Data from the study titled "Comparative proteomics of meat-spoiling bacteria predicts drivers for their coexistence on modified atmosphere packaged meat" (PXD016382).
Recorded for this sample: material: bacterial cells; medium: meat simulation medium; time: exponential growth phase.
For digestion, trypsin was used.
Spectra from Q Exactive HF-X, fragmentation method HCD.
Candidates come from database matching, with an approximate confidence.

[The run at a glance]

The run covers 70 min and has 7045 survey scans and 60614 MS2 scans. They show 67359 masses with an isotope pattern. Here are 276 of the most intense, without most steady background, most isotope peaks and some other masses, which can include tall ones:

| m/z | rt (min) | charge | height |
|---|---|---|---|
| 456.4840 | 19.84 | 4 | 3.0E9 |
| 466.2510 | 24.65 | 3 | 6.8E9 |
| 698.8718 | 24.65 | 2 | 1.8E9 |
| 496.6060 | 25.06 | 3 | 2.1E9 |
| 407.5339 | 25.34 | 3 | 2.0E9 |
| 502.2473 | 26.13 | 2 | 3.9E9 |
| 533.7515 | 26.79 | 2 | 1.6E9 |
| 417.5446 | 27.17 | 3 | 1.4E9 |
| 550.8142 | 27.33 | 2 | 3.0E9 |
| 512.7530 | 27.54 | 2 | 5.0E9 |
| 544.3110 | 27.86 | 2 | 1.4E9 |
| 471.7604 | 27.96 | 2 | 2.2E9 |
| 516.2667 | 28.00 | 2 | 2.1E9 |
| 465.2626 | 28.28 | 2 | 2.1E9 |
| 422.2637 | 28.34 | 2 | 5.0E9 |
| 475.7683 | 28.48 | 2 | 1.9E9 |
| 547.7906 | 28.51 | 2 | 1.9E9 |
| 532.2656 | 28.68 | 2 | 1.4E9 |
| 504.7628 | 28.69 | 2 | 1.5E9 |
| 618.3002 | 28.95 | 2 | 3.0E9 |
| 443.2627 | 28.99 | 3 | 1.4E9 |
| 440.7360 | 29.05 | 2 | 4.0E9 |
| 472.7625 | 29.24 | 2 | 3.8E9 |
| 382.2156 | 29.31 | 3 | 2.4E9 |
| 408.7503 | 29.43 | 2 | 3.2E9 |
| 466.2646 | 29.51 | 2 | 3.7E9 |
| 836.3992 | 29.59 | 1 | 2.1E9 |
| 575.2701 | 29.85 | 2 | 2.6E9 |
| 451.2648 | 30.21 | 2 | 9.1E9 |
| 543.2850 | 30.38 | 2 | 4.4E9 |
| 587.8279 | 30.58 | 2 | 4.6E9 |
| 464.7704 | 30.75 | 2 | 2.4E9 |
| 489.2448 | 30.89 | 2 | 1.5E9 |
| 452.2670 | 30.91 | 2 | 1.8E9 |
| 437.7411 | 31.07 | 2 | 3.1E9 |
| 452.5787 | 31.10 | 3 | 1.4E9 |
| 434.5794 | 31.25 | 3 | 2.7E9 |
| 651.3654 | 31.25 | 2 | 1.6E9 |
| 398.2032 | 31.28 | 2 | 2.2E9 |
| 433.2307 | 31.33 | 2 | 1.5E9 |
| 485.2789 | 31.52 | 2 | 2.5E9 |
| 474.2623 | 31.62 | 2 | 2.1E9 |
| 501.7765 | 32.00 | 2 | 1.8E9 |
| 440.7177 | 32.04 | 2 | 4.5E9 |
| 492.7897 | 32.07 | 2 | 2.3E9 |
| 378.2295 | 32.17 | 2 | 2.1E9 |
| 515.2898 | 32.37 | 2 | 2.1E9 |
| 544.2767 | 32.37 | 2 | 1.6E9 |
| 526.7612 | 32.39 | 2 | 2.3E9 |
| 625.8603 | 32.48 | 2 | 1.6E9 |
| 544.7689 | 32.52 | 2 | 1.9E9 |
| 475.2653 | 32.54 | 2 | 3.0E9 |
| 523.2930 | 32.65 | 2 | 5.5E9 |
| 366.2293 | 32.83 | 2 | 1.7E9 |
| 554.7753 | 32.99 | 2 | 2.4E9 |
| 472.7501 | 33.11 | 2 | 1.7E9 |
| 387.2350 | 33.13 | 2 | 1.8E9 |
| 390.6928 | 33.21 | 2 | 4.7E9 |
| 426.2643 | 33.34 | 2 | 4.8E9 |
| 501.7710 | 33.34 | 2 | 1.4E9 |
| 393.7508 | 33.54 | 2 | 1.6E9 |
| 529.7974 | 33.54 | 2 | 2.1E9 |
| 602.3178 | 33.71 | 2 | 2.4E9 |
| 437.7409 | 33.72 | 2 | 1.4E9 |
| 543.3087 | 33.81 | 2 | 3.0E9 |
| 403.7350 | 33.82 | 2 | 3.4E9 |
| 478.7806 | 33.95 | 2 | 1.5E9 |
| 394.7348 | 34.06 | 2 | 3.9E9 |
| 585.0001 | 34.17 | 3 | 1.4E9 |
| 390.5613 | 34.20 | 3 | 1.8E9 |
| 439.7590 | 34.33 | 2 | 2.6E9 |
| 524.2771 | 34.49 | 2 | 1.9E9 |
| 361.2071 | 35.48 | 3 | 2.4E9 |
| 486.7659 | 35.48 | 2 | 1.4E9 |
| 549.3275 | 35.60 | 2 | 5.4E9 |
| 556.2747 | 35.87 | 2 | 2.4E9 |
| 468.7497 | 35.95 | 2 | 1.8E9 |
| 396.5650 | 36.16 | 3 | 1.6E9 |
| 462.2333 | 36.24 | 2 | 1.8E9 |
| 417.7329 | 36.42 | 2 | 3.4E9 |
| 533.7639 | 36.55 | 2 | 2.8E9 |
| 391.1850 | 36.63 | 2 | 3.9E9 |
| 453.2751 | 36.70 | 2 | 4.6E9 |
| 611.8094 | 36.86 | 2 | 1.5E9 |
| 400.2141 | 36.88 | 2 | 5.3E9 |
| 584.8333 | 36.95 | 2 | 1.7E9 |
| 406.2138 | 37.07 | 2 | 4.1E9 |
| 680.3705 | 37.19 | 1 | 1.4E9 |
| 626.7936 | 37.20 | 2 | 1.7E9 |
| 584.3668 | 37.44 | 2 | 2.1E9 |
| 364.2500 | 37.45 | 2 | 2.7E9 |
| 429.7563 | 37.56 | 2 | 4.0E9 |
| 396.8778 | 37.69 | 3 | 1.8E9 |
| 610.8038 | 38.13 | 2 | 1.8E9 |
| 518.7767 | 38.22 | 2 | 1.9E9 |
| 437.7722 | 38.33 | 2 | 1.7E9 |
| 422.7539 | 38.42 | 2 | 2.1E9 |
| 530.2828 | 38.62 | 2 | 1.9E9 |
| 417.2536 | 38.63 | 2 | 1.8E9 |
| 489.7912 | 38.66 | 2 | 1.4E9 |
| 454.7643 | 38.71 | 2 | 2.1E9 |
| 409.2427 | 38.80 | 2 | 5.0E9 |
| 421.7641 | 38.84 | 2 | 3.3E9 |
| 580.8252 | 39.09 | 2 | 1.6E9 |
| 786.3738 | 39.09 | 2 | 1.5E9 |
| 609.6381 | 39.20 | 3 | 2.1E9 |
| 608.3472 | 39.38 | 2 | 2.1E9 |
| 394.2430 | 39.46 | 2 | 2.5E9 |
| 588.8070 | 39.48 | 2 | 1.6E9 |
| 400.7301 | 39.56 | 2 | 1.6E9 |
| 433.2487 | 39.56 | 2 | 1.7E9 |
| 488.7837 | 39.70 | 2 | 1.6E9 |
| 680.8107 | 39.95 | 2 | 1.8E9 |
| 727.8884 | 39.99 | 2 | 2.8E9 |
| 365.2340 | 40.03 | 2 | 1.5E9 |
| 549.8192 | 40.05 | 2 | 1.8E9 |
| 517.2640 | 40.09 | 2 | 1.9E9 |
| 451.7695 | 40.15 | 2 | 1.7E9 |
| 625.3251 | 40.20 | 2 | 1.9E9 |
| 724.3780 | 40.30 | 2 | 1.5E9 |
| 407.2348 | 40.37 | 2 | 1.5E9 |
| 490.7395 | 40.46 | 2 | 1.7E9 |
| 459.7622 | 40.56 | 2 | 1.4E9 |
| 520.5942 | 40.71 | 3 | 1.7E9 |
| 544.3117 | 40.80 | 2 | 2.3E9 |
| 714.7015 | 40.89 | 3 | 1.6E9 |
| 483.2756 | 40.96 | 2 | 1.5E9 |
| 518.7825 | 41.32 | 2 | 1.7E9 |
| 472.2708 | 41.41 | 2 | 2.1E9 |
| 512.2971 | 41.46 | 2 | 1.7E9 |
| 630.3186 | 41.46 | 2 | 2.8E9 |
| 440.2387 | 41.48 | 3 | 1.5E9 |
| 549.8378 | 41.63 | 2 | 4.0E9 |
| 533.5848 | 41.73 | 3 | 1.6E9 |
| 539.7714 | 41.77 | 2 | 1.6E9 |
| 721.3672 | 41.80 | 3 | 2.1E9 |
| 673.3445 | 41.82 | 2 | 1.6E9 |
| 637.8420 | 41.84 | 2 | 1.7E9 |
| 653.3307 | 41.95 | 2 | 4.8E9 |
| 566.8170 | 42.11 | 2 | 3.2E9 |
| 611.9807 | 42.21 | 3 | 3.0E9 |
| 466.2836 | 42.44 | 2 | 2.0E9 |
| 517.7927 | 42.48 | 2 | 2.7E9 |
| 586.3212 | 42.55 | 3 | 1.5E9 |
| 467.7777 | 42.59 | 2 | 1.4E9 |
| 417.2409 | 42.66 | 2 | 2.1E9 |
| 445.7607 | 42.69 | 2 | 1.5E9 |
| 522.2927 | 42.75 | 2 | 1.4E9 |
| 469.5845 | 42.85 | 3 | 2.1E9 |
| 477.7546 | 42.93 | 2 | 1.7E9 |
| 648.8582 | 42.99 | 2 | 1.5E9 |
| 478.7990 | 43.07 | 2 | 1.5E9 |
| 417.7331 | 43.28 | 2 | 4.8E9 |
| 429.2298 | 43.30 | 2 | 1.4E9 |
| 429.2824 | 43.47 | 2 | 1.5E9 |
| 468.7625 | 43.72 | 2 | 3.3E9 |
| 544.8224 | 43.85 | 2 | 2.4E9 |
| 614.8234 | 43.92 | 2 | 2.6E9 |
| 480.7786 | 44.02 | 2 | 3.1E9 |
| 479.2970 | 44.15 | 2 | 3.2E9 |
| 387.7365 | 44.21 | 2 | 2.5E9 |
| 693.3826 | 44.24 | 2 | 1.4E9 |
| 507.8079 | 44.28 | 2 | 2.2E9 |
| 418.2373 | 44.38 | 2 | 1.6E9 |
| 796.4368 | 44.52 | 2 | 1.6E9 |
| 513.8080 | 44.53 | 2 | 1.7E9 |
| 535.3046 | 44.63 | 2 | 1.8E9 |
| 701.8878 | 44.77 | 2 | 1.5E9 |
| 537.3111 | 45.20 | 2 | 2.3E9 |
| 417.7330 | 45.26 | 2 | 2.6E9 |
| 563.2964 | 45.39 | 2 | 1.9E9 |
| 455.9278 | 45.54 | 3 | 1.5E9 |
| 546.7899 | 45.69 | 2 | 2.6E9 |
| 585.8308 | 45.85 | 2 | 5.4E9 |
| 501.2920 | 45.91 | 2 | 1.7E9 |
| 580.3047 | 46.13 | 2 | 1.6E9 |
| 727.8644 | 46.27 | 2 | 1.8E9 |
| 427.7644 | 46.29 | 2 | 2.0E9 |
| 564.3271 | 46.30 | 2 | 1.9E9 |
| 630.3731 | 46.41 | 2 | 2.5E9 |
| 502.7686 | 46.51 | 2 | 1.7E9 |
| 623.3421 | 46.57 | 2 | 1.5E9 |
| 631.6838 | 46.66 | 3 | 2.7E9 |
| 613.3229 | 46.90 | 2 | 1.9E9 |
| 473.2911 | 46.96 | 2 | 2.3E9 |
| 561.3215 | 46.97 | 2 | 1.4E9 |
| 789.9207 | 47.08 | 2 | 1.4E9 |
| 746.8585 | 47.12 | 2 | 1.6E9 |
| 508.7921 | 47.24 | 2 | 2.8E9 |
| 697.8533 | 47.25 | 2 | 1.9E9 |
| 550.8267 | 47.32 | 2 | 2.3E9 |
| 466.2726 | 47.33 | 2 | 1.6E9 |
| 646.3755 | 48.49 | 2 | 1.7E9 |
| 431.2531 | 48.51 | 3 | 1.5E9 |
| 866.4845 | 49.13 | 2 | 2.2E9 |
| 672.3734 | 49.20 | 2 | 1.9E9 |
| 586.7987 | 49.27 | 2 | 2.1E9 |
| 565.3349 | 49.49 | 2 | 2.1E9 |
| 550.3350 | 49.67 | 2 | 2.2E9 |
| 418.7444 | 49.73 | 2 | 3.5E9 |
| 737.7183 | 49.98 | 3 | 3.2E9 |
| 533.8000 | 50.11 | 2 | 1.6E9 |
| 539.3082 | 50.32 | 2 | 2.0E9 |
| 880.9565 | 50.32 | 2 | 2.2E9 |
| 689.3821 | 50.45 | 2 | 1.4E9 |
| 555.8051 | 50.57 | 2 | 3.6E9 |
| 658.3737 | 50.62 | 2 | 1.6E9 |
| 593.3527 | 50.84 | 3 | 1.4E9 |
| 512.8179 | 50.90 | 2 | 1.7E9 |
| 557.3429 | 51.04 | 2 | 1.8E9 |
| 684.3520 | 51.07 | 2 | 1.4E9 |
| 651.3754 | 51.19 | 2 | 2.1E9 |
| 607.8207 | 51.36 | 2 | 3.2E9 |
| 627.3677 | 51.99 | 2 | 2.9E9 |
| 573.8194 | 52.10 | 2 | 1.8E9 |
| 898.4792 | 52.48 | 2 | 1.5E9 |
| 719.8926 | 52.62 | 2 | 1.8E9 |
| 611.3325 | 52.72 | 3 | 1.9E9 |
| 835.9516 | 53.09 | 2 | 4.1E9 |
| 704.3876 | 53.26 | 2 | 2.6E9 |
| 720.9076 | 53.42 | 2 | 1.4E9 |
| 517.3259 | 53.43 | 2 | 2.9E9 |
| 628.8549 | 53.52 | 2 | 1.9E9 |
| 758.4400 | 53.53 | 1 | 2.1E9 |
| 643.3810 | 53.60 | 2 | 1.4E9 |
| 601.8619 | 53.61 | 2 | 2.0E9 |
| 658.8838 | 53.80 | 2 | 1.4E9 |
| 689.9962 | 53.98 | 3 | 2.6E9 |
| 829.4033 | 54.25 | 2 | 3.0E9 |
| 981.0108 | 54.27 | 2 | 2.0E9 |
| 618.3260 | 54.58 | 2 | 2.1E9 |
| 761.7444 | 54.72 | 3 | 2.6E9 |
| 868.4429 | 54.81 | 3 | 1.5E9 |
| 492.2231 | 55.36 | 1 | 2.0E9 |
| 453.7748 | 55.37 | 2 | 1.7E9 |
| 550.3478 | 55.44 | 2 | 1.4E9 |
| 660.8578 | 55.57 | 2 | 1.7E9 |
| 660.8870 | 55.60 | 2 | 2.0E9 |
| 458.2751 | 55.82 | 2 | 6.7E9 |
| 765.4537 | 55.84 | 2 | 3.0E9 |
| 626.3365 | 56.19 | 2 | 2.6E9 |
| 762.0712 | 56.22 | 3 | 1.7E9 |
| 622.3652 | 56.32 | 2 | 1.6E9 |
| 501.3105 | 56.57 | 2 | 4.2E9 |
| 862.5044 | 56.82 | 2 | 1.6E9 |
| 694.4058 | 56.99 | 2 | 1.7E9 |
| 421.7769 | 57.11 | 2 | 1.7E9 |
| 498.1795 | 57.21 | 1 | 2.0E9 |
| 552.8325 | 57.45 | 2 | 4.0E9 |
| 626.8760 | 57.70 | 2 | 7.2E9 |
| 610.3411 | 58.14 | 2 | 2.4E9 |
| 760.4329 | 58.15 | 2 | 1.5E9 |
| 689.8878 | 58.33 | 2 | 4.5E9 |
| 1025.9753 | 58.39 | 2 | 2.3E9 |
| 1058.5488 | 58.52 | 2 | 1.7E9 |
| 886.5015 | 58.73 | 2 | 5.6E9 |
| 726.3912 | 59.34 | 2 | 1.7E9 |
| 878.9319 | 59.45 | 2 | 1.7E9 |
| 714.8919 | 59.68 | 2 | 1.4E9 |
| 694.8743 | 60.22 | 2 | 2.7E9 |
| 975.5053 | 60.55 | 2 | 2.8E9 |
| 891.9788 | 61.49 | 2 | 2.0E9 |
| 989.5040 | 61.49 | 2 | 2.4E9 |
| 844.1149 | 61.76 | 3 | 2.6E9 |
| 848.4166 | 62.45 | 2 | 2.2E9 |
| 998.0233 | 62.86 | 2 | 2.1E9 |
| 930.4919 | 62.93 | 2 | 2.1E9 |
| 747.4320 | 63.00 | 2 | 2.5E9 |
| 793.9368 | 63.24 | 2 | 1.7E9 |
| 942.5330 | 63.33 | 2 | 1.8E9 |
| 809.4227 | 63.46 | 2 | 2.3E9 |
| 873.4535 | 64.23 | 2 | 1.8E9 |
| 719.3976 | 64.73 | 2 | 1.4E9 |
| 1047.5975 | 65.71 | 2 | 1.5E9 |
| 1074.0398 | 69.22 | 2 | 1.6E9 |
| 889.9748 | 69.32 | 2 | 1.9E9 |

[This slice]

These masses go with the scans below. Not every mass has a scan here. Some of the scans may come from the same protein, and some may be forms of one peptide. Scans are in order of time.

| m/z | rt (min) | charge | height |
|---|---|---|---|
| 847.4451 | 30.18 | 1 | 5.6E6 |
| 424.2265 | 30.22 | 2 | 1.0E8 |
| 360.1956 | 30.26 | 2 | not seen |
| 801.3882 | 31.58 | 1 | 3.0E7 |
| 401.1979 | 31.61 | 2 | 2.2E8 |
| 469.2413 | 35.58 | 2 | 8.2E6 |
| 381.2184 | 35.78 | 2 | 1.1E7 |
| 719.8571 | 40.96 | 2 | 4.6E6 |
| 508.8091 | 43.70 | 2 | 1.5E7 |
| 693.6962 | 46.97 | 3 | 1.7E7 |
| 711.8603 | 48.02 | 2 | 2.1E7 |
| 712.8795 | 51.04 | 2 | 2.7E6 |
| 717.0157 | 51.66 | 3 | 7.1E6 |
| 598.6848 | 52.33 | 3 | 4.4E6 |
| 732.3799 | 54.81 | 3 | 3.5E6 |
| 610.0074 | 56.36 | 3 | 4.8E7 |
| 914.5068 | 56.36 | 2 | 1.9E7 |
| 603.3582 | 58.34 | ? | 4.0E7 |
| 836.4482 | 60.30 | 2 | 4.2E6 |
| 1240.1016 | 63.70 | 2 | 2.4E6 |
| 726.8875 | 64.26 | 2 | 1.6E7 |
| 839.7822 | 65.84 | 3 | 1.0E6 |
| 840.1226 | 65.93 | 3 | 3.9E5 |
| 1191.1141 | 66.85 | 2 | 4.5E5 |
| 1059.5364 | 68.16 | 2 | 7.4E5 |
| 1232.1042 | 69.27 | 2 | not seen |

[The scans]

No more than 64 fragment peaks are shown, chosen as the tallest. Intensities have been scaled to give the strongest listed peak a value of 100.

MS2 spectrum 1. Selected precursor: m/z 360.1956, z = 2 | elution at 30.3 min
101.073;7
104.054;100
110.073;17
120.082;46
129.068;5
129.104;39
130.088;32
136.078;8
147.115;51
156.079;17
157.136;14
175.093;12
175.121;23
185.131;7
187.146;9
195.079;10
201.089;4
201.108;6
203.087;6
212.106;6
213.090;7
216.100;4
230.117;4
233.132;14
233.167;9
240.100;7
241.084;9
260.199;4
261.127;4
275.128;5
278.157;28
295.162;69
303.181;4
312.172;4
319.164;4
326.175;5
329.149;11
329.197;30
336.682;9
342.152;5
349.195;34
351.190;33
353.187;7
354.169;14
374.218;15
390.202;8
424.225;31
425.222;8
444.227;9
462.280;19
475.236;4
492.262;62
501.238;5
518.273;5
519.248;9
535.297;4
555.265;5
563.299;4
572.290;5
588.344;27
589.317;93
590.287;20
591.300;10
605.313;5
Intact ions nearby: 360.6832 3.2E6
Putative peptide: MGAEAIK (confidence 30%)
Source protein: DNA-directed RNA polymerase subunit beta' (rpoC, A0A9Q3SUC4), if the peptide is right
Ion assignments: 104.054 imm(M) | 129.104 y1-H2O | 130.088 y1-NH3 | 147.115 y1 | 260.199 y2 | 351.190 prec-H2O²⁺ | 555.265 b6-H2O | 588.344 y6

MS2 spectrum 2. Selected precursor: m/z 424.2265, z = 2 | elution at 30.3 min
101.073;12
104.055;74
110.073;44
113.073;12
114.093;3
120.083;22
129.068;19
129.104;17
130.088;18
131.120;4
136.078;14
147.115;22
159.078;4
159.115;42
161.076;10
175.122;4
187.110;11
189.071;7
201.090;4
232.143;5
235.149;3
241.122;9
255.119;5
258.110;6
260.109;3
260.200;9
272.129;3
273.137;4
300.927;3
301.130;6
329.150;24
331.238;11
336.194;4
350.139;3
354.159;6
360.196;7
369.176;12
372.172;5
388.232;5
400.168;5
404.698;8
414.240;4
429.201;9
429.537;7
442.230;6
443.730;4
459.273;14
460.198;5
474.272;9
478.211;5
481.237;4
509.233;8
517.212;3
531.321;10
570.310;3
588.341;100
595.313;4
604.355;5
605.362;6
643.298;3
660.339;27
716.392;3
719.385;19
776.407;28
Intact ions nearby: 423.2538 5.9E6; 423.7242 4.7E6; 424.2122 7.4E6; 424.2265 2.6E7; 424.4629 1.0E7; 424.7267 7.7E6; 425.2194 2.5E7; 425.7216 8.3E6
Putative peptide: AGMGAEAIK (confidence 99%)
Source protein: DNA-directed RNA polymerase subunit beta' (rpoC, A0A9Q3SUC4)
Ion assignments: 101.073 a2 | 104.055 imm(M) | 129.068 b2 | 129.104 y1-H2O | 130.088 y1-NH3 | 147.115 y1 | 161.076 internal-GM-CO | 189.071 internal-GM | 201.090 internal-AE | 258.110 internal-GAE | 260.109 b3 | 260.200 y2 | 272.129 internal-AEA | 329.150 internal-GAEA | 331.238 y3 | 360.196 y7²⁺ | 517.212 b6 | 531.321 y5 | 588.341 y6 | 719.385 y7 | 776.407 y8

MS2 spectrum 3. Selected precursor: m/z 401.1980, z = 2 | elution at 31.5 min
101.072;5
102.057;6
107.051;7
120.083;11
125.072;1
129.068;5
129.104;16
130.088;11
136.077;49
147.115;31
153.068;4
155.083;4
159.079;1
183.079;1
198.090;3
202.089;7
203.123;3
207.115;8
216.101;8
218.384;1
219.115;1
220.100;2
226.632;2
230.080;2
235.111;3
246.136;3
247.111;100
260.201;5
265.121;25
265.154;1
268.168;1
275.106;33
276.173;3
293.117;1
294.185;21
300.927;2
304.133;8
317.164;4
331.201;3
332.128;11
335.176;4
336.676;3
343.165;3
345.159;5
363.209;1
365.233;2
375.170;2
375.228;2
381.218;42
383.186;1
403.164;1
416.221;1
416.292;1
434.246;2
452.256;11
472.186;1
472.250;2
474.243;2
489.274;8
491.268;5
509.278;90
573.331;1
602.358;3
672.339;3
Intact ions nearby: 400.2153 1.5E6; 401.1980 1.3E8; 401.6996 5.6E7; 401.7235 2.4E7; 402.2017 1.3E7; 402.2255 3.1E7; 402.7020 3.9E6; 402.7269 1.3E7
Putative peptide: EYGASFK (confidence 99%)
Source protein: DNA-directed RNA polymerase subunit beta' (rpoC, A0A9Q3SUC4)
Ion assignments: 101.072 internal-GA-CO | 102.057 a1 | 120.083 imm(F) | 129.068 internal-GA | 129.104 y1-H2O | 130.088 y1-NH3 | 136.077 imm(Y) | 147.115 y1 | 159.079 internal-AS | 198.090 internal-GAS-H2O | 207.115 internal-SF-CO | 216.101 internal-GAS | 226.632 y4²⁺ | 235.111 internal-SF | 246.136 y5-H2O²⁺ | 265.121 a2 | 275.106 b2-H2O | 276.173 y2-H2O | 293.117 b2 | 294.185 y2 | 332.128 b3-H2O | 336.676 y6²⁺ | 363.209 y3-H2O | 381.218 y3 | 403.164 b4-H2O | 434.246 y4-H2O | 452.256 y4 | 491.268 y5-H2O | 509.278 y5 | 672.339 y6

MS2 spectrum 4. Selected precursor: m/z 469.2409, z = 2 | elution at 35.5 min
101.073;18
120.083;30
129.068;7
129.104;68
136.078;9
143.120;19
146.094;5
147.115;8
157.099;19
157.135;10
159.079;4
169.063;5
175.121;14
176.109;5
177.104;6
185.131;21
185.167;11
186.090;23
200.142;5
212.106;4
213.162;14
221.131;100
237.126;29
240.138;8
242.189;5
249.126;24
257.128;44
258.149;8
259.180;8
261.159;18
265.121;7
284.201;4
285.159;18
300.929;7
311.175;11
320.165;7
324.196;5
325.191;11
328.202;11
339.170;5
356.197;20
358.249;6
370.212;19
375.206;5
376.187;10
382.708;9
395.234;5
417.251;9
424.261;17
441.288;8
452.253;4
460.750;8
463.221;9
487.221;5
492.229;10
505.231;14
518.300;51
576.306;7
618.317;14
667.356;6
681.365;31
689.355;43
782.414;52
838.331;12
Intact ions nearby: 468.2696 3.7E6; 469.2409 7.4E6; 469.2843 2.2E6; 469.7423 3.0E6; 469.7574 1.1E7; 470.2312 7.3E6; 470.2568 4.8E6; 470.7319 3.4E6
Putative peptide: TFAIEDNK (confidence 99%)
Source protein: ABC transporter ATP-binding protein (C122C_1717, A0A9Q3SYI1)
Ion assignments: 120.083 imm(F) | 129.104 y1-H2O | 147.115 y1 | 221.131 a2 | 249.126 b2 | 261.159 y2 | 320.165 b3 | 376.187 y3 | 487.221 y4-H2O | 505.231 y4 | 618.317 y5 | 689.355 y6

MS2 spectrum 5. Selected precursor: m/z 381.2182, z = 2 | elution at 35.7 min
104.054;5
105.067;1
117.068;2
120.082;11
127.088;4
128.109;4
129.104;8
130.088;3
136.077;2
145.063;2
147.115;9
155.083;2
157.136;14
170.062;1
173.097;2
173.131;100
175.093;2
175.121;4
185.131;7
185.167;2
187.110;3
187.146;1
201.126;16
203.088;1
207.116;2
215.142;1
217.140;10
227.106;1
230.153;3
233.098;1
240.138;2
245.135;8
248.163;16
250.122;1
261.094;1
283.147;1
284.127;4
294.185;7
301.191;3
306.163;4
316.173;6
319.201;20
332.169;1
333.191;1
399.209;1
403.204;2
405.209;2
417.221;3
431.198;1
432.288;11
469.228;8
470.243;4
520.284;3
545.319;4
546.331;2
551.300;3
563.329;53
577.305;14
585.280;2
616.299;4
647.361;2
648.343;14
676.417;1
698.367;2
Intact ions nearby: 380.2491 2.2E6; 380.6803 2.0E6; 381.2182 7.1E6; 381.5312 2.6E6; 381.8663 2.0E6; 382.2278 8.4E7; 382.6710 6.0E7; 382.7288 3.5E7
Putative peptide: LAGPEFK (confidence 99%)
Source protein: ABC transporter ATP-binding protein (C122C_1717, A0A9Q3SYI1)
Ion assignments: 120.082 imm(F) | 129.104 y1-H2O | 130.088 y1-NH3 | 147.115 y1 | 157.136 a2 | 185.131 b2 | 294.185 y2 | 520.284 y4 | 577.305 y5 | 648.343 y6

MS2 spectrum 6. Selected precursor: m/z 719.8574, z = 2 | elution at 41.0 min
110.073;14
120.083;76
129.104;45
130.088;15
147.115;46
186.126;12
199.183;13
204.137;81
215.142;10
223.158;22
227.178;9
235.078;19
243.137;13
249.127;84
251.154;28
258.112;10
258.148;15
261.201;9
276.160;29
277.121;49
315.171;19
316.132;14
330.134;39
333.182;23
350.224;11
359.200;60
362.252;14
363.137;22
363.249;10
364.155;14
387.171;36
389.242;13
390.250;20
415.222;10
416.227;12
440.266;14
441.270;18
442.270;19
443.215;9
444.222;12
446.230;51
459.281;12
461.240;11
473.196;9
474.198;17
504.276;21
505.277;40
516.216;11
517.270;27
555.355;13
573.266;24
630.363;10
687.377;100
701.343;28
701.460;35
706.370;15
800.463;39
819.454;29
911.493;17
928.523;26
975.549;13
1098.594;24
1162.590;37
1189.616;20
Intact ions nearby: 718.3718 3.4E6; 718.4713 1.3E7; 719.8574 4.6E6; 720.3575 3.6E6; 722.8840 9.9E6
Putative peptide: FESM[Oxidation]QIGLASPDK (confidence 99%)
Source protein: DNA-directed RNA polymerase subunit beta' (rpoC, A0A9Q3SUC4)
Ion assignments: 120.083 imm(F) | 129.104 y1-H2O | 130.088 y1-NH3 | 147.115 y1 | 249.127 a2 | 277.121 b2 | 359.200 y3 | 363.137 internal-SM[Oxidation]Q | 364.155 b3 | 446.230 y4 | 517.270 y5 | 687.377 y7 | 800.463 y8 | 911.493 y9-NH3 | 928.523 y9 | 1098.594 y11-CH4SO | 1162.590 y11

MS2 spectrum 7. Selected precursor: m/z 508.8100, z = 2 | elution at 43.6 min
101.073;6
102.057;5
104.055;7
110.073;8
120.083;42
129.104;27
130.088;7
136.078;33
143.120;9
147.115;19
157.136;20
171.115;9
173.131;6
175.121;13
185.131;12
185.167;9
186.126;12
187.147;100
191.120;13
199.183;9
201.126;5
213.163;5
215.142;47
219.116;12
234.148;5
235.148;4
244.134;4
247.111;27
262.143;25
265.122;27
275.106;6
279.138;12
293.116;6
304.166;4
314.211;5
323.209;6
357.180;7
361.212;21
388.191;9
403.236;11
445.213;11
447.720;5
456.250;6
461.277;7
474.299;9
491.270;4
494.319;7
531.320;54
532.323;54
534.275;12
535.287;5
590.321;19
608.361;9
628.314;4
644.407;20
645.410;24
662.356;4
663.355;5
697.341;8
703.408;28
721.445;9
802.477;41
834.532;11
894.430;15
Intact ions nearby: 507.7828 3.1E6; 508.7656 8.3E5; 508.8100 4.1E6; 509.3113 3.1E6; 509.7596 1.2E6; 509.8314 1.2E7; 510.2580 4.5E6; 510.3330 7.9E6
Putative peptide: TLVIENISK (confidence 99%)
Source protein: ABC transporter ATP-binding protein (C122C_1717, A0A9Q3SYI1)
Ion assignments: 102.057 imm(E) | 129.104 y1-H2O | 130.088 y1-NH3 | 147.115 y1 | 187.147 a2 | 215.142 b2 | 234.148 y2 | 314.211 b3 | 357.180 internal-IEN | 456.250 internal-VIEN | 461.277 y4 | 590.321 y5 | 703.408 y6 | 802.477 y7

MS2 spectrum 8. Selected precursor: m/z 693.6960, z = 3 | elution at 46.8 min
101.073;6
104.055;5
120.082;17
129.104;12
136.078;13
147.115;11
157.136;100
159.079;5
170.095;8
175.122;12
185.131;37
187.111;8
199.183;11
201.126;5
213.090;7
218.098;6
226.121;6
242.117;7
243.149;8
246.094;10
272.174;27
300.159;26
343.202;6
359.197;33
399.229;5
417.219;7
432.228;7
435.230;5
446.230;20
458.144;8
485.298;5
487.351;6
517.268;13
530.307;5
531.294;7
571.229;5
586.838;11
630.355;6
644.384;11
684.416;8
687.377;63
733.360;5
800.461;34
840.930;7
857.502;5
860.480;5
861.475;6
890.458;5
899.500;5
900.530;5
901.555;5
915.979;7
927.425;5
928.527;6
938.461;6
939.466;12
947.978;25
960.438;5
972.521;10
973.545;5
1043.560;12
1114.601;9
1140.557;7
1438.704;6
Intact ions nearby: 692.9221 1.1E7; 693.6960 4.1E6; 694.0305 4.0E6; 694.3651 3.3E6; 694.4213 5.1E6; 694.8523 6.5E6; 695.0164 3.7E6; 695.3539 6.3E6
Relative to scan 6, the neutral mass is about 640.37 Da heavier. Recurring here: scan 6's y1, y3, y4, y5, y7, y8 and y9.
Putative peptide: AIDVNKFESM[Oxidation]QIGLASPDK (confidence 99%)
Source protein: DNA-directed RNA polymerase subunit beta' (rpoC, A0A9Q3SUC4)
Ion assignments: 101.073 imm(Q) | 104.055 imm(M) | 120.082 imm(F) | 129.104 y1-H2O | 147.115 y1 | 157.136 a2 | 159.079 internal-AS | 185.131 b2 | 213.090 internal-PD | 243.149 internal-NK | 300.159 b3 | 359.197 y3 | 399.229 b4 | 446.230 y4 | 517.268 y5 | 630.355 y6 | 687.377 y7 | 800.461 y8 | 840.930 y15²⁺ | 890.458 y16²⁺ | 915.979 y17-CH4SO²⁺ | 928.527 y9 | 939.466 y17-NH3²⁺ | 947.978 y17²⁺ | 1438.704 y13

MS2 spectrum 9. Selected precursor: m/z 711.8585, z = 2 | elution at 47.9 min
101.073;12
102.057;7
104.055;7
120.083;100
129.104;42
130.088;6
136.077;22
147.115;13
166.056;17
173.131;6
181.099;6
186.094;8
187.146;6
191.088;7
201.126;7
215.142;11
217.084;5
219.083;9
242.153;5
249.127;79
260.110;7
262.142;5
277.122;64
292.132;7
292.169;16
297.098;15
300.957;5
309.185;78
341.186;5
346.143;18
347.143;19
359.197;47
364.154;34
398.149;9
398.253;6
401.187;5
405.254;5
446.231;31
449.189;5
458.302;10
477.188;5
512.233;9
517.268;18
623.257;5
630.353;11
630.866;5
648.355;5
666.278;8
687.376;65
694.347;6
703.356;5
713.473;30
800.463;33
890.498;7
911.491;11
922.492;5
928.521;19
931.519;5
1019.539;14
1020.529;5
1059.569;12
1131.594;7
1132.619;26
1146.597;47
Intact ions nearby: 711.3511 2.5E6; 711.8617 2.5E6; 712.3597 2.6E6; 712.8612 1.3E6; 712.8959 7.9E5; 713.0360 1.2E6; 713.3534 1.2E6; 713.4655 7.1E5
Against scan 6, the neutral mass is about 16.00 Da lighter. The peaks in common include scan 6's b3, y1, y3, y4, y5, y7, y8 and y9. Shifted by that mass: that scan's y11 to 1146.597.
Putative peptide: FESMQIGLASPDK (confidence 99%)
Source protein: DNA-directed RNA polymerase subunit beta' (rpoC, A0A9Q3SUC4)
Ion assignments: 101.073 imm(Q) | 102.057 imm(E) | 104.055 imm(M) | 120.083 imm(F) | 129.104 y1-H2O | 130.088 y1-NH3 | 147.115 y1 | 191.088 internal-SM-CO | 217.084 internal-ES | 219.083 internal-SM | 242.153 internal-QI | 249.127 a2 | 260.110 internal-MQ | 262.142 y2 | 277.122 b2 | 341.186 y3-H2O | 346.143 b3-H2O | 347.143 internal-SMQ | 359.197 y3 | 364.154 b3 | 446.231 y4 | 477.188 b4-H2O | 517.268 y5 | 623.257 b5 | 630.353 y6 | 687.376 y7 | 800.463 y8 | 911.491 y9-NH3 | 928.521 y9 | 1059.569 y10 | 1146.597 y11

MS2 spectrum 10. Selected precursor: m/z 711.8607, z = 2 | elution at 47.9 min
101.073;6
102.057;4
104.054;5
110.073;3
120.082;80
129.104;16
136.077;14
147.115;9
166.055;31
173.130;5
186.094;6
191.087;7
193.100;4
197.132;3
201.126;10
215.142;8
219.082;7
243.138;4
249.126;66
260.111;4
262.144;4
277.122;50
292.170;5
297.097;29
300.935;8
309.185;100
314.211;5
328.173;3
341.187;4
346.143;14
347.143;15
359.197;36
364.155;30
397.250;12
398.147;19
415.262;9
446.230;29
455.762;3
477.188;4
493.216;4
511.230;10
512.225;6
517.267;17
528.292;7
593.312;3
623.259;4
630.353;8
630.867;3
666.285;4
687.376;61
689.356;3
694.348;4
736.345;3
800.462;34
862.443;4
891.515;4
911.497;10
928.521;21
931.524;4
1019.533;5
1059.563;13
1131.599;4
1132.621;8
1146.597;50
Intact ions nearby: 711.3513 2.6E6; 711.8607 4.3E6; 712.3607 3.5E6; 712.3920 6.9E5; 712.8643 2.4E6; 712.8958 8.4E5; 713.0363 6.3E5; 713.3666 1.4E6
The same precursor as scan 9 and at about the same time. The peaks in common include scan 9's y4, y5, y6, y7, y8, y9, y10 and y11.
Putative peptide: FESMQIGLASPDK (confidence 99%)
Source protein: DNA-directed RNA polymerase subunit beta' (rpoC, A0A9Q3SUC4)
Ion assignments: 101.073 imm(Q) | 102.057 imm(E) | 104.054 imm(M) | 120.082 imm(F) | 129.104 y1-H2O | 147.115 y1 | 191.087 internal-SM-CO | 219.082 internal-SM | 249.126 a2 | 260.111 internal-MQ | 262.144 y2 | 277.122 b2 | 341.187 y3-H2O | 346.143 b3-H2O | 347.143 internal-SMQ | 359.197 y3 | 364.155 b3 | 446.230 y4 | 455.762 y9-H2O²⁺ | 477.188 b4-H2O | 517.267 y5 | 623.259 b5 | 630.353 y6 | 687.376 y7 | 736.345 b6 | 800.462 y8 | 911.497 y9-NH3 | 928.521 y9 | 1059.563 y10 | 1146.597 y11

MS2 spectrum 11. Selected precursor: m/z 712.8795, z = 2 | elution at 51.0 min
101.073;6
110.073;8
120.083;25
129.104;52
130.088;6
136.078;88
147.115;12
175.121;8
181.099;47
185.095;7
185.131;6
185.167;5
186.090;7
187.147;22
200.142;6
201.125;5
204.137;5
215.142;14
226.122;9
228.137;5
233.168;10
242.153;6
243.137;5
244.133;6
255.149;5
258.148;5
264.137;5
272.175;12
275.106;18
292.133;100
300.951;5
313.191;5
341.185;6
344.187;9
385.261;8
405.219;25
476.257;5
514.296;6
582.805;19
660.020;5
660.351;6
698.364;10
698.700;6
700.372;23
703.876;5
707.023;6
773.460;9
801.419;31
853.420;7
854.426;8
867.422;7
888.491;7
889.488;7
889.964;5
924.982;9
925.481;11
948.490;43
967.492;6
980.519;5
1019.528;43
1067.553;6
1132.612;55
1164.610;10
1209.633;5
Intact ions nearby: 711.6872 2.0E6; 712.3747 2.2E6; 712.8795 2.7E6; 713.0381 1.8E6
Putative peptide: YQLAFTGEELPR with an M+1 precursor (confidence 99%)
Source protein: ABC transporter ATP-binding protein (C122C_1717, A0A9Q3SYI1)
Ion assignments: 101.073 imm(Q) | 120.083 imm(F) | 136.078 imm(Y) | 175.121 y1 | 185.131 internal-LA | 215.142 internal-EL-CO | 242.153 internal-QL | 243.137 internal-EL | 255.149 y2-NH3 | 264.137 a2 | 272.175 y2 | 275.106 b2-NH3 | 292.133 b2 | 313.191 internal-QLA | 385.261 y3 | 405.219 b3 | 476.257 b4 | 700.372 y6 | 801.419 y7 | 948.490 y8 | 1019.528 y9 | 1132.612 y10

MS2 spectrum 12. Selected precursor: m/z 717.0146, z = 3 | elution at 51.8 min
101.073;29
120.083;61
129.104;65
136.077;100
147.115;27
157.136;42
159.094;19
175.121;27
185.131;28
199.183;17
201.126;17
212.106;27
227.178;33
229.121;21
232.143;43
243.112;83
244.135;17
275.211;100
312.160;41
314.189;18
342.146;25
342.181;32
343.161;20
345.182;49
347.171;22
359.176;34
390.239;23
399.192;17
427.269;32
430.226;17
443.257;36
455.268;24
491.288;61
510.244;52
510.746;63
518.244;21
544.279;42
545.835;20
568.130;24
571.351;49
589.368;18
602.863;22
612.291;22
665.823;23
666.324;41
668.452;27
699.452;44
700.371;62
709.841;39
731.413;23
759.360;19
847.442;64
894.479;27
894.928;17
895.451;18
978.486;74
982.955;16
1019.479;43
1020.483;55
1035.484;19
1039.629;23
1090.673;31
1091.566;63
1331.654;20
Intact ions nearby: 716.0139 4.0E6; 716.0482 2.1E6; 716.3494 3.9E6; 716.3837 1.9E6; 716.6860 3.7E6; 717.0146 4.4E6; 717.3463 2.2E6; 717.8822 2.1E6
Putative peptide: LAYENFDESWYDAEIKR (confidence 90%)
Source protein: ABC transporter ATP-binding protein (C122C_1717, A0A9Q3SYI1)
Ion assignments: 120.083 imm(F) | 136.077 imm(Y) | 157.136 a2 | 159.094 imm(W) | 175.121 y1 | 185.131 b2 | 731.413 y6 | 894.479 y7 | 982.955 y15²⁺
Likely interfering peptide: GGQVLMFGVGGPDAK, charge 2, m/z 716.88; its peaks: 147.115 y1 | 243.112 b3 | 342.181 b4 | 455.268 b5 | 544.279 y6 | 700.371 y8 | 847.442 y9 | 978.486 y10 | 1091.566 y11

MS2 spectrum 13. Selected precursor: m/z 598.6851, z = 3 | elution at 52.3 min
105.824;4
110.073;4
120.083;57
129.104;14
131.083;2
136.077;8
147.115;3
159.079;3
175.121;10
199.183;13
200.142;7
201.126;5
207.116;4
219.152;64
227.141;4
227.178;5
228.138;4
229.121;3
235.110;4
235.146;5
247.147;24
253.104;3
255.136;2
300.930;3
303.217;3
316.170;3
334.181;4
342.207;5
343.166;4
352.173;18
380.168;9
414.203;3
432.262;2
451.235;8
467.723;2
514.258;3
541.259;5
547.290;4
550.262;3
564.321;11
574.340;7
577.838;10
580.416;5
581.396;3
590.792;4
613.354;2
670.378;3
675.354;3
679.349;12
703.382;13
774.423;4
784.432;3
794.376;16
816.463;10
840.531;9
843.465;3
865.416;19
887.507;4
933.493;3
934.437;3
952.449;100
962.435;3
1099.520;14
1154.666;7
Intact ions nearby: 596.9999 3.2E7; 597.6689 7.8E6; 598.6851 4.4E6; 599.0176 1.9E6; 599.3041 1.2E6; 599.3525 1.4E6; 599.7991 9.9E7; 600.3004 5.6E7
Putative peptide: LLDLNAPGIIVQN[Deamidated]EKR (confidence 90%)
Source protein: DNA-directed RNA polymerase subunit beta' (rpoC, A0A9Q3SUC4)
Ion assignments: 175.121 y1 | 199.183 a2 | 227.178 b2 | 303.217 y2 | 342.207 b3 | 432.262 y3 | 547.290 y4 | 577.838 y10²⁺ | 613.354 y11²⁺ | 670.378 y12²⁺ | 675.354 y5 | 774.423 y6 | 784.432 y14²⁺ | 887.507 y7 | 1154.666 y10

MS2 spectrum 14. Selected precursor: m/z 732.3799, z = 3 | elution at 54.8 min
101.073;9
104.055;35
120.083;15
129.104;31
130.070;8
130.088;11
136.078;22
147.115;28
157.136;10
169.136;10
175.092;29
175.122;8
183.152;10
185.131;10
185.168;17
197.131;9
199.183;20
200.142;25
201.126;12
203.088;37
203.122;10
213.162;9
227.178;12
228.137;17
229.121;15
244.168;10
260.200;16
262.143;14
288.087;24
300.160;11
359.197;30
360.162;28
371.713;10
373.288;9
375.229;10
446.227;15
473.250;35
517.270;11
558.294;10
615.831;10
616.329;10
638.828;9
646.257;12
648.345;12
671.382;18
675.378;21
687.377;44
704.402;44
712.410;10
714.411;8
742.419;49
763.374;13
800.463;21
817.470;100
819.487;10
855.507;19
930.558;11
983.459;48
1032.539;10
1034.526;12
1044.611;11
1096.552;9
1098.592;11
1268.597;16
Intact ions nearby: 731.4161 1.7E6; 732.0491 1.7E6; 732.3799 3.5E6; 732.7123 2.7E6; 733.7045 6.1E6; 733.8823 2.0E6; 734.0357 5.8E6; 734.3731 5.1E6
Putative peptide: MAIDVNKFESMQIGLASPDK with an M+1 precursor (confidence 85%)
Source protein: DNA-directed RNA polymerase subunit beta' (rpoC, A0A9Q3SUC4)
Ion assignments: 101.073 imm(Q) | 104.055 imm(M) | 120.083 imm(F) | 129.104 y1-H2O | 130.088 y1-NH3 | 147.115 y1 | 175.092 a2 | 203.088 b2 | 262.143 y2 | 300.160 internal-AID | 359.197 y3 | 446.227 y4 | 517.270 y5 | 687.377 y7 | 800.463 y8

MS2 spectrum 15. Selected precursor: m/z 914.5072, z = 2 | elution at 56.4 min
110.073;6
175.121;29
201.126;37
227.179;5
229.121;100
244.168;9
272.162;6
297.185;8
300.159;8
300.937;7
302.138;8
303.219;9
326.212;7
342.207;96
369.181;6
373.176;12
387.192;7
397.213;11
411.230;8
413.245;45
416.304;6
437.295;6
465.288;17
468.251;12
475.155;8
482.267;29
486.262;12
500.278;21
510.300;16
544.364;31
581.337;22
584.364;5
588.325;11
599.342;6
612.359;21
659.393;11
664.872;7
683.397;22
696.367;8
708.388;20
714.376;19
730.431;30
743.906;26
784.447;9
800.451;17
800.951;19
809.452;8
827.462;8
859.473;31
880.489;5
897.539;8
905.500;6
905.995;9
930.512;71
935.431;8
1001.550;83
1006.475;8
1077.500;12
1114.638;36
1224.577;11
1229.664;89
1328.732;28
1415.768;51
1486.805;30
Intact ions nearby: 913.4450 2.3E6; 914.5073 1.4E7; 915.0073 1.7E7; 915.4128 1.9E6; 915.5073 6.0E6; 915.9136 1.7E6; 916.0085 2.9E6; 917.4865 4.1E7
Putative peptide: DLLASVDLAAEADQLKR (confidence 99%)
Source protein: DNA-directed RNA polymerase subunit beta' (rpoC, A0A9Q3SUC4)
Ion assignments: 175.121 y1 | 201.126 a2 | 227.179 internal-LL | 229.121 b2 | 272.162 internal-LAS | 300.159 internal-DLA | 302.138 internal-SVD | 303.219 y2 | 342.207 b3 | 373.176 internal-ASVD | 413.245 b4 | 416.304 y3 | 482.267 b5-H2O | 500.278 b5 | 544.364 y4 | 581.337 b6-H2O | 599.342 b6 | 659.393 y5 | 664.872 y12²⁺ | 696.367 b7-H2O | 708.388 y13²⁺ | 714.376 b7 | 730.431 y6 | 743.906 y14²⁺ | 800.451 y15²⁺ | 800.951 y15²⁺ M+1 | 809.452 b8-H2O | 827.462 b8 | 859.473 y7 | 880.489 b9-H2O | 905.500 prec-H2O²⁺ | 905.995 prec-NH3²⁺ | 930.512 y8 | 1001.550 y9 | 1114.638 y10 | 1229.664 y11 | 1328.732 y12 | 1415.768 y13 | 1486.805 y14

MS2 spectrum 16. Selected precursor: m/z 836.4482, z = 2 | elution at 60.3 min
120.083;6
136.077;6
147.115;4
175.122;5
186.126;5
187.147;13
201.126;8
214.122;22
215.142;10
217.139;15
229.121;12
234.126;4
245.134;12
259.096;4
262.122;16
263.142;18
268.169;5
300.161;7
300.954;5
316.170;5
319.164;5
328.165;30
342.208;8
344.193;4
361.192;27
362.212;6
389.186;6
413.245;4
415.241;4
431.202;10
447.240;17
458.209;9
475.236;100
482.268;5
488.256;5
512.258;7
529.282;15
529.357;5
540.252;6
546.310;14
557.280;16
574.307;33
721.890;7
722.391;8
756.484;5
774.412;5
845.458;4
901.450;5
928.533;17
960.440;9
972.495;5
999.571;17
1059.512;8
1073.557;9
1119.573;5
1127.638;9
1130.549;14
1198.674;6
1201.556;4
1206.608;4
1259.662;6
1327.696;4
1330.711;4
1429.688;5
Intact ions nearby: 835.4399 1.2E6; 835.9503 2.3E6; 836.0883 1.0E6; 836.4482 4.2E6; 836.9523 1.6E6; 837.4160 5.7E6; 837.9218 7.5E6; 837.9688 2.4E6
Against scan 15, the neutral mass is about 156.12 Da lighter. Recurring here: scan 15's b2, b3 and b4. Moved by the same mass, divided by the ion's charge: that scan's y8 to 774.412 (y7 here), y11 to 1073.557 (y10 here), y13 to 1259.662 (y12 here), y14 to 1330.711 (y13 here), y15²⁺ to 722.391 (y14²⁺ here).
Putative peptide: DLLASVDLAAEADQLK (confidence 90%)
Source protein: DNA-directed RNA polymerase subunit beta' (rpoC, A0A9Q3SUC4)
Ion assignments: 147.115 y1 | 201.126 a2 | 229.121 b2 | 342.208 b3 | 413.245 b4 | 482.268 b5-H2O | 722.391 y14²⁺ | 774.412 y7 | 845.458 y8 | 1073.557 y10 | 1259.662 y12 | 1330.711 y13
Likely interfering peptide: TLEEAQAGDNIGALLR, charge 2, m/z 835.95; its peaks: 175.122 y1 | 215.142 b2 | 529.357 y5 | 756.484 y7 | 928.533 y9 | 999.571 y10 | 1127.638 y11 | 1198.674 y12

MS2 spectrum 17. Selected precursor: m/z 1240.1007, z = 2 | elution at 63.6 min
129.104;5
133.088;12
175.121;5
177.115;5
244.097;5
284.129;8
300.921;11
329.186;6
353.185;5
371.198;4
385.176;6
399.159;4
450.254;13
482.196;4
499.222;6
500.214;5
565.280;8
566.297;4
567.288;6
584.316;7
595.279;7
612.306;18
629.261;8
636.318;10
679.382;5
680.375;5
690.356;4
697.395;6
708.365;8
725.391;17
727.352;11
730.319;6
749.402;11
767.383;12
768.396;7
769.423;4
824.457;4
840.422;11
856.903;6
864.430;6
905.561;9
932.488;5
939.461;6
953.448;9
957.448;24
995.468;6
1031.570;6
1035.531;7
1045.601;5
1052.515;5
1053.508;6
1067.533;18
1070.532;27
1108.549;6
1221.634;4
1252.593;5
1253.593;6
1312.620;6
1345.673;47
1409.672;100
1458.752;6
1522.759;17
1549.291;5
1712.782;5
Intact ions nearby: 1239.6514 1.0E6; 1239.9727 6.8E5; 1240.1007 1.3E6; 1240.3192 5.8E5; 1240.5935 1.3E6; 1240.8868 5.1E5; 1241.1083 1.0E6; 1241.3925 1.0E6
Putative peptide: VMDPGETNLLPGM[Oxidation]LMDIADFQR (confidence 98%)
Source protein: a variant or close relative of DNA-directed RNA polymerase subunit beta' (rpoC, A0A9Q3SUC4)
Ion assignments: 175.121 y1 | 284.129 internal-PGE | 329.186 internal-TNL | 385.176 internal-PGET | 399.159 internal-DPGE | 450.254 y3 | 499.222 internal-PGETN | 565.280 y4 | 612.306 internal-PGETNL | 629.261 b6 | 636.318 y5 | 730.319 b7 | 749.402 y6 | 864.430 y7 | 957.448 b9 | 995.468 y8 | 1035.531 y19-CH4SO²⁺ | 1052.515 b10-H2O | 1053.508 b10-NH3 | 1067.533 y19²⁺ | 1070.532 b10 | 1108.549 y9 | 1312.620 y11 | 1345.673 y12-CH4SO | 1409.672 y12 | 1458.752 y13-CH4SO | 1522.759 y13 | 1712.782 b16-H2O

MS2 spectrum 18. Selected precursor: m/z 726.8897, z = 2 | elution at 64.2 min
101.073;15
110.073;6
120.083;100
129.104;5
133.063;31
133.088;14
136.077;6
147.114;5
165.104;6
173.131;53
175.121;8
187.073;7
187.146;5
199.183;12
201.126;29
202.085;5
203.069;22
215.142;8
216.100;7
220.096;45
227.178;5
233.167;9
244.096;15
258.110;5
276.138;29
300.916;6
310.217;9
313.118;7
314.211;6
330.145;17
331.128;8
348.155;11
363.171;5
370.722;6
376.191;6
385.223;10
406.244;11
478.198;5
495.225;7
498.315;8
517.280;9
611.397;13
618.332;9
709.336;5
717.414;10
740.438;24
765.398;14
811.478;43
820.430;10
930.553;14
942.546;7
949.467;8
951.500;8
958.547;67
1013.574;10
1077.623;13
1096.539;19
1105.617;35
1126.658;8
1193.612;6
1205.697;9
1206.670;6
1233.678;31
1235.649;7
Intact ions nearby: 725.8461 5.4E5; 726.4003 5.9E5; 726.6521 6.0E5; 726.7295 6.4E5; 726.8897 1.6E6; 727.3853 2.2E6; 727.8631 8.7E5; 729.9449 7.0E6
Putative peptide: RLDIIEAFFQSN (confidence 99%)
Source protein: DNA-directed RNA polymerase subunit beta' (rpoC, A0A9Q3SUC4)
Ion assignments: 101.073 imm(Q) | 120.083 imm(F) | 133.063 y1 | 199.183 internal-II-CO | 202.085 y2-H2O | 203.069 y2-NH3 | 216.100 internal-QS | 220.096 y2 | 227.178 internal-II | 276.138 internal-FQ | 330.145 y3-H2O | 331.128 y3-NH3 | 348.155 y3 | 363.171 internal-FQS | 370.722 b6²⁺ | 385.223 b3 | 406.244 b7²⁺ | 478.198 y4-NH3 | 495.225 y4 | 611.397 b5 | 740.438 b6 | 811.478 b7 | 930.553 a8 | 958.547 b8 | 1077.623 a9 | 1105.617 b9 | 1233.678 b10

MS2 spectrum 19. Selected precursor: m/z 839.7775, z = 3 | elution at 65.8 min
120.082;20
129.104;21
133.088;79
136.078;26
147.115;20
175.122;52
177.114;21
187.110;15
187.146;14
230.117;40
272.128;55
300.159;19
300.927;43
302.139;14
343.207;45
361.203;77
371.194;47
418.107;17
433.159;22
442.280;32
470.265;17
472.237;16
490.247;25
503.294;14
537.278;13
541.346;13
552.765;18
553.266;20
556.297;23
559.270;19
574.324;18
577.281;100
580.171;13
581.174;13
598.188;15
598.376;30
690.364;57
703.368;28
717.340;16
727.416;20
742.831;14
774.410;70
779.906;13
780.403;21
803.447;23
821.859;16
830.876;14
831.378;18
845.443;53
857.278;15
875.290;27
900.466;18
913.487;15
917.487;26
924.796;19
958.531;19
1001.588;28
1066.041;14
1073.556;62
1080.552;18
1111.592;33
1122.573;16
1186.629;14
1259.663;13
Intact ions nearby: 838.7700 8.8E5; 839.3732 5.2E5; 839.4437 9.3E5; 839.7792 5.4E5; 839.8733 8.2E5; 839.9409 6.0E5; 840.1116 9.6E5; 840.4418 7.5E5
Putative peptide: AGM[Oxidation]GAEAIKDLLASVDLAAEADQLK with an M+1 precursor (confidence 90%)
Source protein: DNA-directed RNA polymerase subunit beta' (rpoC, A0A9Q3SUC4)
Ion assignments: 129.104 y1-H2O | 147.115 y1 | 503.294 y4 | 537.278 b11²⁺ | 574.324 y5 | 703.368 y6 | 717.340 b8 | 774.410 y7 | 779.906 b16²⁺ | 780.403 b16²⁺ M+1 | 845.443 y8 | 958.531 y9 | 1073.556 y10 | 1186.629 b12 | 1259.663 y12

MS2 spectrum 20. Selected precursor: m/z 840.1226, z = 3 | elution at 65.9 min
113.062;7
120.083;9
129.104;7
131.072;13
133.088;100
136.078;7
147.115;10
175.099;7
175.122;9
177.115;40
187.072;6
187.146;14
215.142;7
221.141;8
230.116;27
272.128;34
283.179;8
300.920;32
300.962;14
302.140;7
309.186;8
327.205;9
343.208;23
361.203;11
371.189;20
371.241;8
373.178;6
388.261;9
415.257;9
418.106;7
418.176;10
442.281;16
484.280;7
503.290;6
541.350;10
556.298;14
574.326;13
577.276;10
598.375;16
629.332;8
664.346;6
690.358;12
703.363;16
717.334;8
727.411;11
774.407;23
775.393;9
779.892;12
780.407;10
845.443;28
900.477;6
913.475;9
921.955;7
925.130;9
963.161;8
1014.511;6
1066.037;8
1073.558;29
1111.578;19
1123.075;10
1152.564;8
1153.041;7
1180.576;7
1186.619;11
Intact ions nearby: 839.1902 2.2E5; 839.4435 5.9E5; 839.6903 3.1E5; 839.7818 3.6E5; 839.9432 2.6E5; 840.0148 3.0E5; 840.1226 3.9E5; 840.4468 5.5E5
Putative peptide: AGM[Oxidation]GAEAIKDLLASVDLAAEADQLK with an M+2 precursor (confidence 90%)
Source protein: DNA-directed RNA polymerase subunit beta' (rpoC, A0A9Q3SUC4)
Ion assignments: 129.104 y1-H2O | 147.115 y1 | 272.128 internal-AEA | 302.140 internal-SVD | 373.178 internal-ASVD | 388.261 y3 | 503.290 y4 | 556.298 y5-H2O | 574.326 y5 | 629.332 b13²⁺ | 664.346 b14-NH3²⁺ | 703.363 y6 | 717.334 b8 | 774.407 y7 | 779.892 b16²⁺ | 845.443 y8 | 900.477 y17²⁺ | 1073.558 y10 | 1186.619 b12

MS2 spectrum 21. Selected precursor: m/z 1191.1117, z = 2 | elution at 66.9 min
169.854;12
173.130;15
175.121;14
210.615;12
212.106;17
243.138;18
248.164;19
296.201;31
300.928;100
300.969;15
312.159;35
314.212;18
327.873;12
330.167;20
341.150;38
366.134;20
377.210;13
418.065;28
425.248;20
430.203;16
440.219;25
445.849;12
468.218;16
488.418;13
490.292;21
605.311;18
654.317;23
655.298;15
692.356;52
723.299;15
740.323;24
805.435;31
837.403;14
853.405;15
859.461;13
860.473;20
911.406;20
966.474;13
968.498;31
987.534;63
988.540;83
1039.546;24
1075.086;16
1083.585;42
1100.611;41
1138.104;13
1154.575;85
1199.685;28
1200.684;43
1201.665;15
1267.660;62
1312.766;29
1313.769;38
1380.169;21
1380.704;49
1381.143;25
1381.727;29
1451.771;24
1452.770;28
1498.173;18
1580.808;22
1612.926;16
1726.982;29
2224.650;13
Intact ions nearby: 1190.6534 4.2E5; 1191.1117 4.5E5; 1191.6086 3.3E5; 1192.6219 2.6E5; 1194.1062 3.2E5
Putative peptide: not identified

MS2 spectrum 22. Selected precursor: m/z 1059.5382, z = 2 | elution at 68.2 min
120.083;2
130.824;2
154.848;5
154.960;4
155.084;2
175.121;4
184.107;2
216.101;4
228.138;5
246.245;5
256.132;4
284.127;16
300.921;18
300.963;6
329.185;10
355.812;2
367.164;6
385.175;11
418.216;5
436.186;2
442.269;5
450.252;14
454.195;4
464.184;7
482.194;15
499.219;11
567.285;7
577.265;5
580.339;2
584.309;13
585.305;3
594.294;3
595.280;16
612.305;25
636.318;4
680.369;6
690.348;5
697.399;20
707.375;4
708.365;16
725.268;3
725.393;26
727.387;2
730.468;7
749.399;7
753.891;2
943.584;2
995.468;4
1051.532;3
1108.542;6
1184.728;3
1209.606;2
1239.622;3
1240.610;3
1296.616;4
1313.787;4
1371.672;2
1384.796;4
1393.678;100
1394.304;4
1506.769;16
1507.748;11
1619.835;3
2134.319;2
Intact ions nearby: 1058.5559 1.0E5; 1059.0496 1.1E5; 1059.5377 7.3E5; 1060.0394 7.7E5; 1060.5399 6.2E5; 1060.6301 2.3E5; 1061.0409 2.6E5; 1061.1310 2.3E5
Relative to scan 17, this peptide measures about 361.12 Da lighter. Shared peaks include that scan's y1, y3, y5, y6, y8 and y9.
Putative peptide: PGETNLLPGMLMDIADFQR (confidence 99%)
Source protein: a variant or close relative of DNA-directed RNA polymerase subunit beta' (rpoC, A0A9Q3SUC4)
Ion assignments: 120.083 imm(F) | 155.084 b2 | 175.121 y1 | 216.101 internal-TN | 228.138 internal-NL | 256.132 a3 | 284.127 b3 | 329.185 internal-TNL | 367.164 b4-H2O | 385.175 b4 | 442.269 internal-TNLL | 450.252 y3 | 482.194 b5-NH3 | 499.219 b5 | 584.309 a6 | 594.294 b6-H2O | 595.280 b6-NH3 | 612.305 b6 | 636.318 y5 | 697.399 a7 | 707.375 b7-H2O | 708.365 b7-NH3 | 725.393 b7 | 749.399 y6 | 753.891 y13²⁺ | 995.468 y8 | 1108.542 y9 | 1239.622 y10 | 1296.616 y11 | 1393.678 y12 | 1506.769 y13 | 1619.835 y14

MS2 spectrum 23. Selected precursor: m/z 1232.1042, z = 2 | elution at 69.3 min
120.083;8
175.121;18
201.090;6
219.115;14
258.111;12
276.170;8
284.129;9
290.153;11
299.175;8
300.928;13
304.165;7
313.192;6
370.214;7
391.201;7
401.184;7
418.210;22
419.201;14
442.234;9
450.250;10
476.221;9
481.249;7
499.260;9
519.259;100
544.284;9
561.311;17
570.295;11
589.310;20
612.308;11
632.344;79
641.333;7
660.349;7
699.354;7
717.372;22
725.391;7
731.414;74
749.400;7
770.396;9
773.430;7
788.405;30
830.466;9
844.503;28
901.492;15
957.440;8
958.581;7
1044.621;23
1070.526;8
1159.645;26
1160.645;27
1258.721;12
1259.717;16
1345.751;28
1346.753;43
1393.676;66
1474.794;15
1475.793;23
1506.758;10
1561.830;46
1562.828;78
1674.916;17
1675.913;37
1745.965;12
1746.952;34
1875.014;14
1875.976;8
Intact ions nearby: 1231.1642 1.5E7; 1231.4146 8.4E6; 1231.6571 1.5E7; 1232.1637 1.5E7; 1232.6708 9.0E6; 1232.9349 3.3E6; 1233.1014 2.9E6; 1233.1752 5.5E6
Compared with scan 17, the neutral mass is about 15.99 Da lighter. The peaks in common include scan 17's b9, b10, y1, y3 and y6. Moved by the same mass: that scan's y12 to 1393.676, y13 to 1506.758.
Putative peptide: VMDPGETNLLPGMLMDIADFQR (confidence 60%)
Source protein: a variant or close relative of DNA-directed RNA polymerase subunit beta' (rpoC, A0A9Q3SUC4), if the peptide is right
Ion assignments: 120.083 imm(F) | 175.121 y1 | 450.250 y3 | 749.400 y6 | 957.440 b9 | 1070.526 b10 | 1393.676 y12 | 1506.758 y13
Likely interfering peptide: FAAEGLQALSESVDSLIVITNER, charge 2, m/z 1231.66; its peaks: 219.115 b2 | 290.153 b3 | 304.165 y2 | 418.210 y3 | 476.221 b5 | 519.259 y4 | 632.344 y5 | 731.414 y6 | 788.405 b8 | 1044.621 y9 | 1159.645 y10 | 1345.751 y12 | 1474.794 y13 | 1561.830 y14 | 1674.916 y15

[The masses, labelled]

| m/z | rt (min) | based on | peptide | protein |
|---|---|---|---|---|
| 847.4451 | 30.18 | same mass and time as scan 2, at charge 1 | AGMGAEAIK | rpoC |
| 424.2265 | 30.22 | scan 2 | AGMGAEAIK | rpoC |
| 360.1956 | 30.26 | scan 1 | MGAEAIK (only a guess) | rpoC, if the peptide is right |
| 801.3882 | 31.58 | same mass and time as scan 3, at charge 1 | EYGASFK | rpoC |
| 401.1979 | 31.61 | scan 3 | EYGASFK | rpoC |
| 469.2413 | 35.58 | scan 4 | TFAIEDNK | ABC transporter ATP-binding protein (A0A9Q3SYI1) |
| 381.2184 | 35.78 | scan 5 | LAGPEFK | ABC transporter ATP-binding protein (A0A9Q3SYI1) |
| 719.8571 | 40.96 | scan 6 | FESM[Oxidation]QIGLASPDK | rpoC |
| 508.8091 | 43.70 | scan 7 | TLVIENISK | ABC transporter ATP-binding protein (A0A9Q3SYI1) |
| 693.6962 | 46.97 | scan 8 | AIDVNKFESM[Oxidation]QIGLASPDK | rpoC |
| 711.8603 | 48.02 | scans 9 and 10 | FESMQIGLASPDK | rpoC |
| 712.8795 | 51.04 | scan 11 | YQLAFTGEELPR with an M+1 precursor | ABC transporter ATP-binding protein (A0A9Q3SYI1) |
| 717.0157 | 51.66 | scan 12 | LAYENFDESWYDAEIKR | ABC transporter ATP-binding protein (A0A9Q3SYI1) |
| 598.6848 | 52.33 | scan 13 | LLDLNAPGIIVQN[Deamidated]EKR | rpoC |
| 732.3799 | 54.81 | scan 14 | MAIDVNKFESMQIGLASPDK with an M+1 precursor | rpoC |
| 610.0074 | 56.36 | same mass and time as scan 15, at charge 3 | DLLASVDLAAEADQLKR | rpoC |
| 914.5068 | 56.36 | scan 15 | DLLASVDLAAEADQLKR | rpoC |
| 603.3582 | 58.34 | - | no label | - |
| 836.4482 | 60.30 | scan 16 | DLLASVDLAAEADQLK | rpoC |
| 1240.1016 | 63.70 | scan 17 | VMDPGETNLLPGM[Oxidation]LMDIADFQR | a variant or close relative of rpoC |
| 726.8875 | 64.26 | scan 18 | RLDIIEAFFQSN | rpoC |
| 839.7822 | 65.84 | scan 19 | AGM[Oxidation]GAEAIKDLLASVDLAAEADQLK with an M+1 precursor | rpoC |
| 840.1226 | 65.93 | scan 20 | AGM[Oxidation]GAEAIKDLLASVDLAAEADQLK with an M+2 precursor | rpoC |
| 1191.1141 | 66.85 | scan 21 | no label | - |
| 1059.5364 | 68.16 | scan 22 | PGETNLLPGMLMDIADFQR | a variant or close relative of rpoC |
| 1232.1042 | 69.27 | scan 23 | VMDPGETNLLPGMLMDIADFQR (uncertain) | a variant or close relative of rpoC, if the peptide is right |

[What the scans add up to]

- Scans 2, 3, 6, 8, 9, 10, 13, 14, 15, 16, 17, 18, 19, 20 and 22: 12 peptides of DNA-directed RNA polymerase subunit beta' (rpoC, A0A9Q3SUC4) or of its close relatives. Scans 1 and 23 may belong here too.
- Scans 4, 5, 7, 11 and 12: 5 peptides of ABC transporter ATP-binding protein (C122C_1717, A0A9Q3SYI1). These scans cover residues 2-10, 100-116, 209-216, 221-232 and 263-269 of its 301 residues.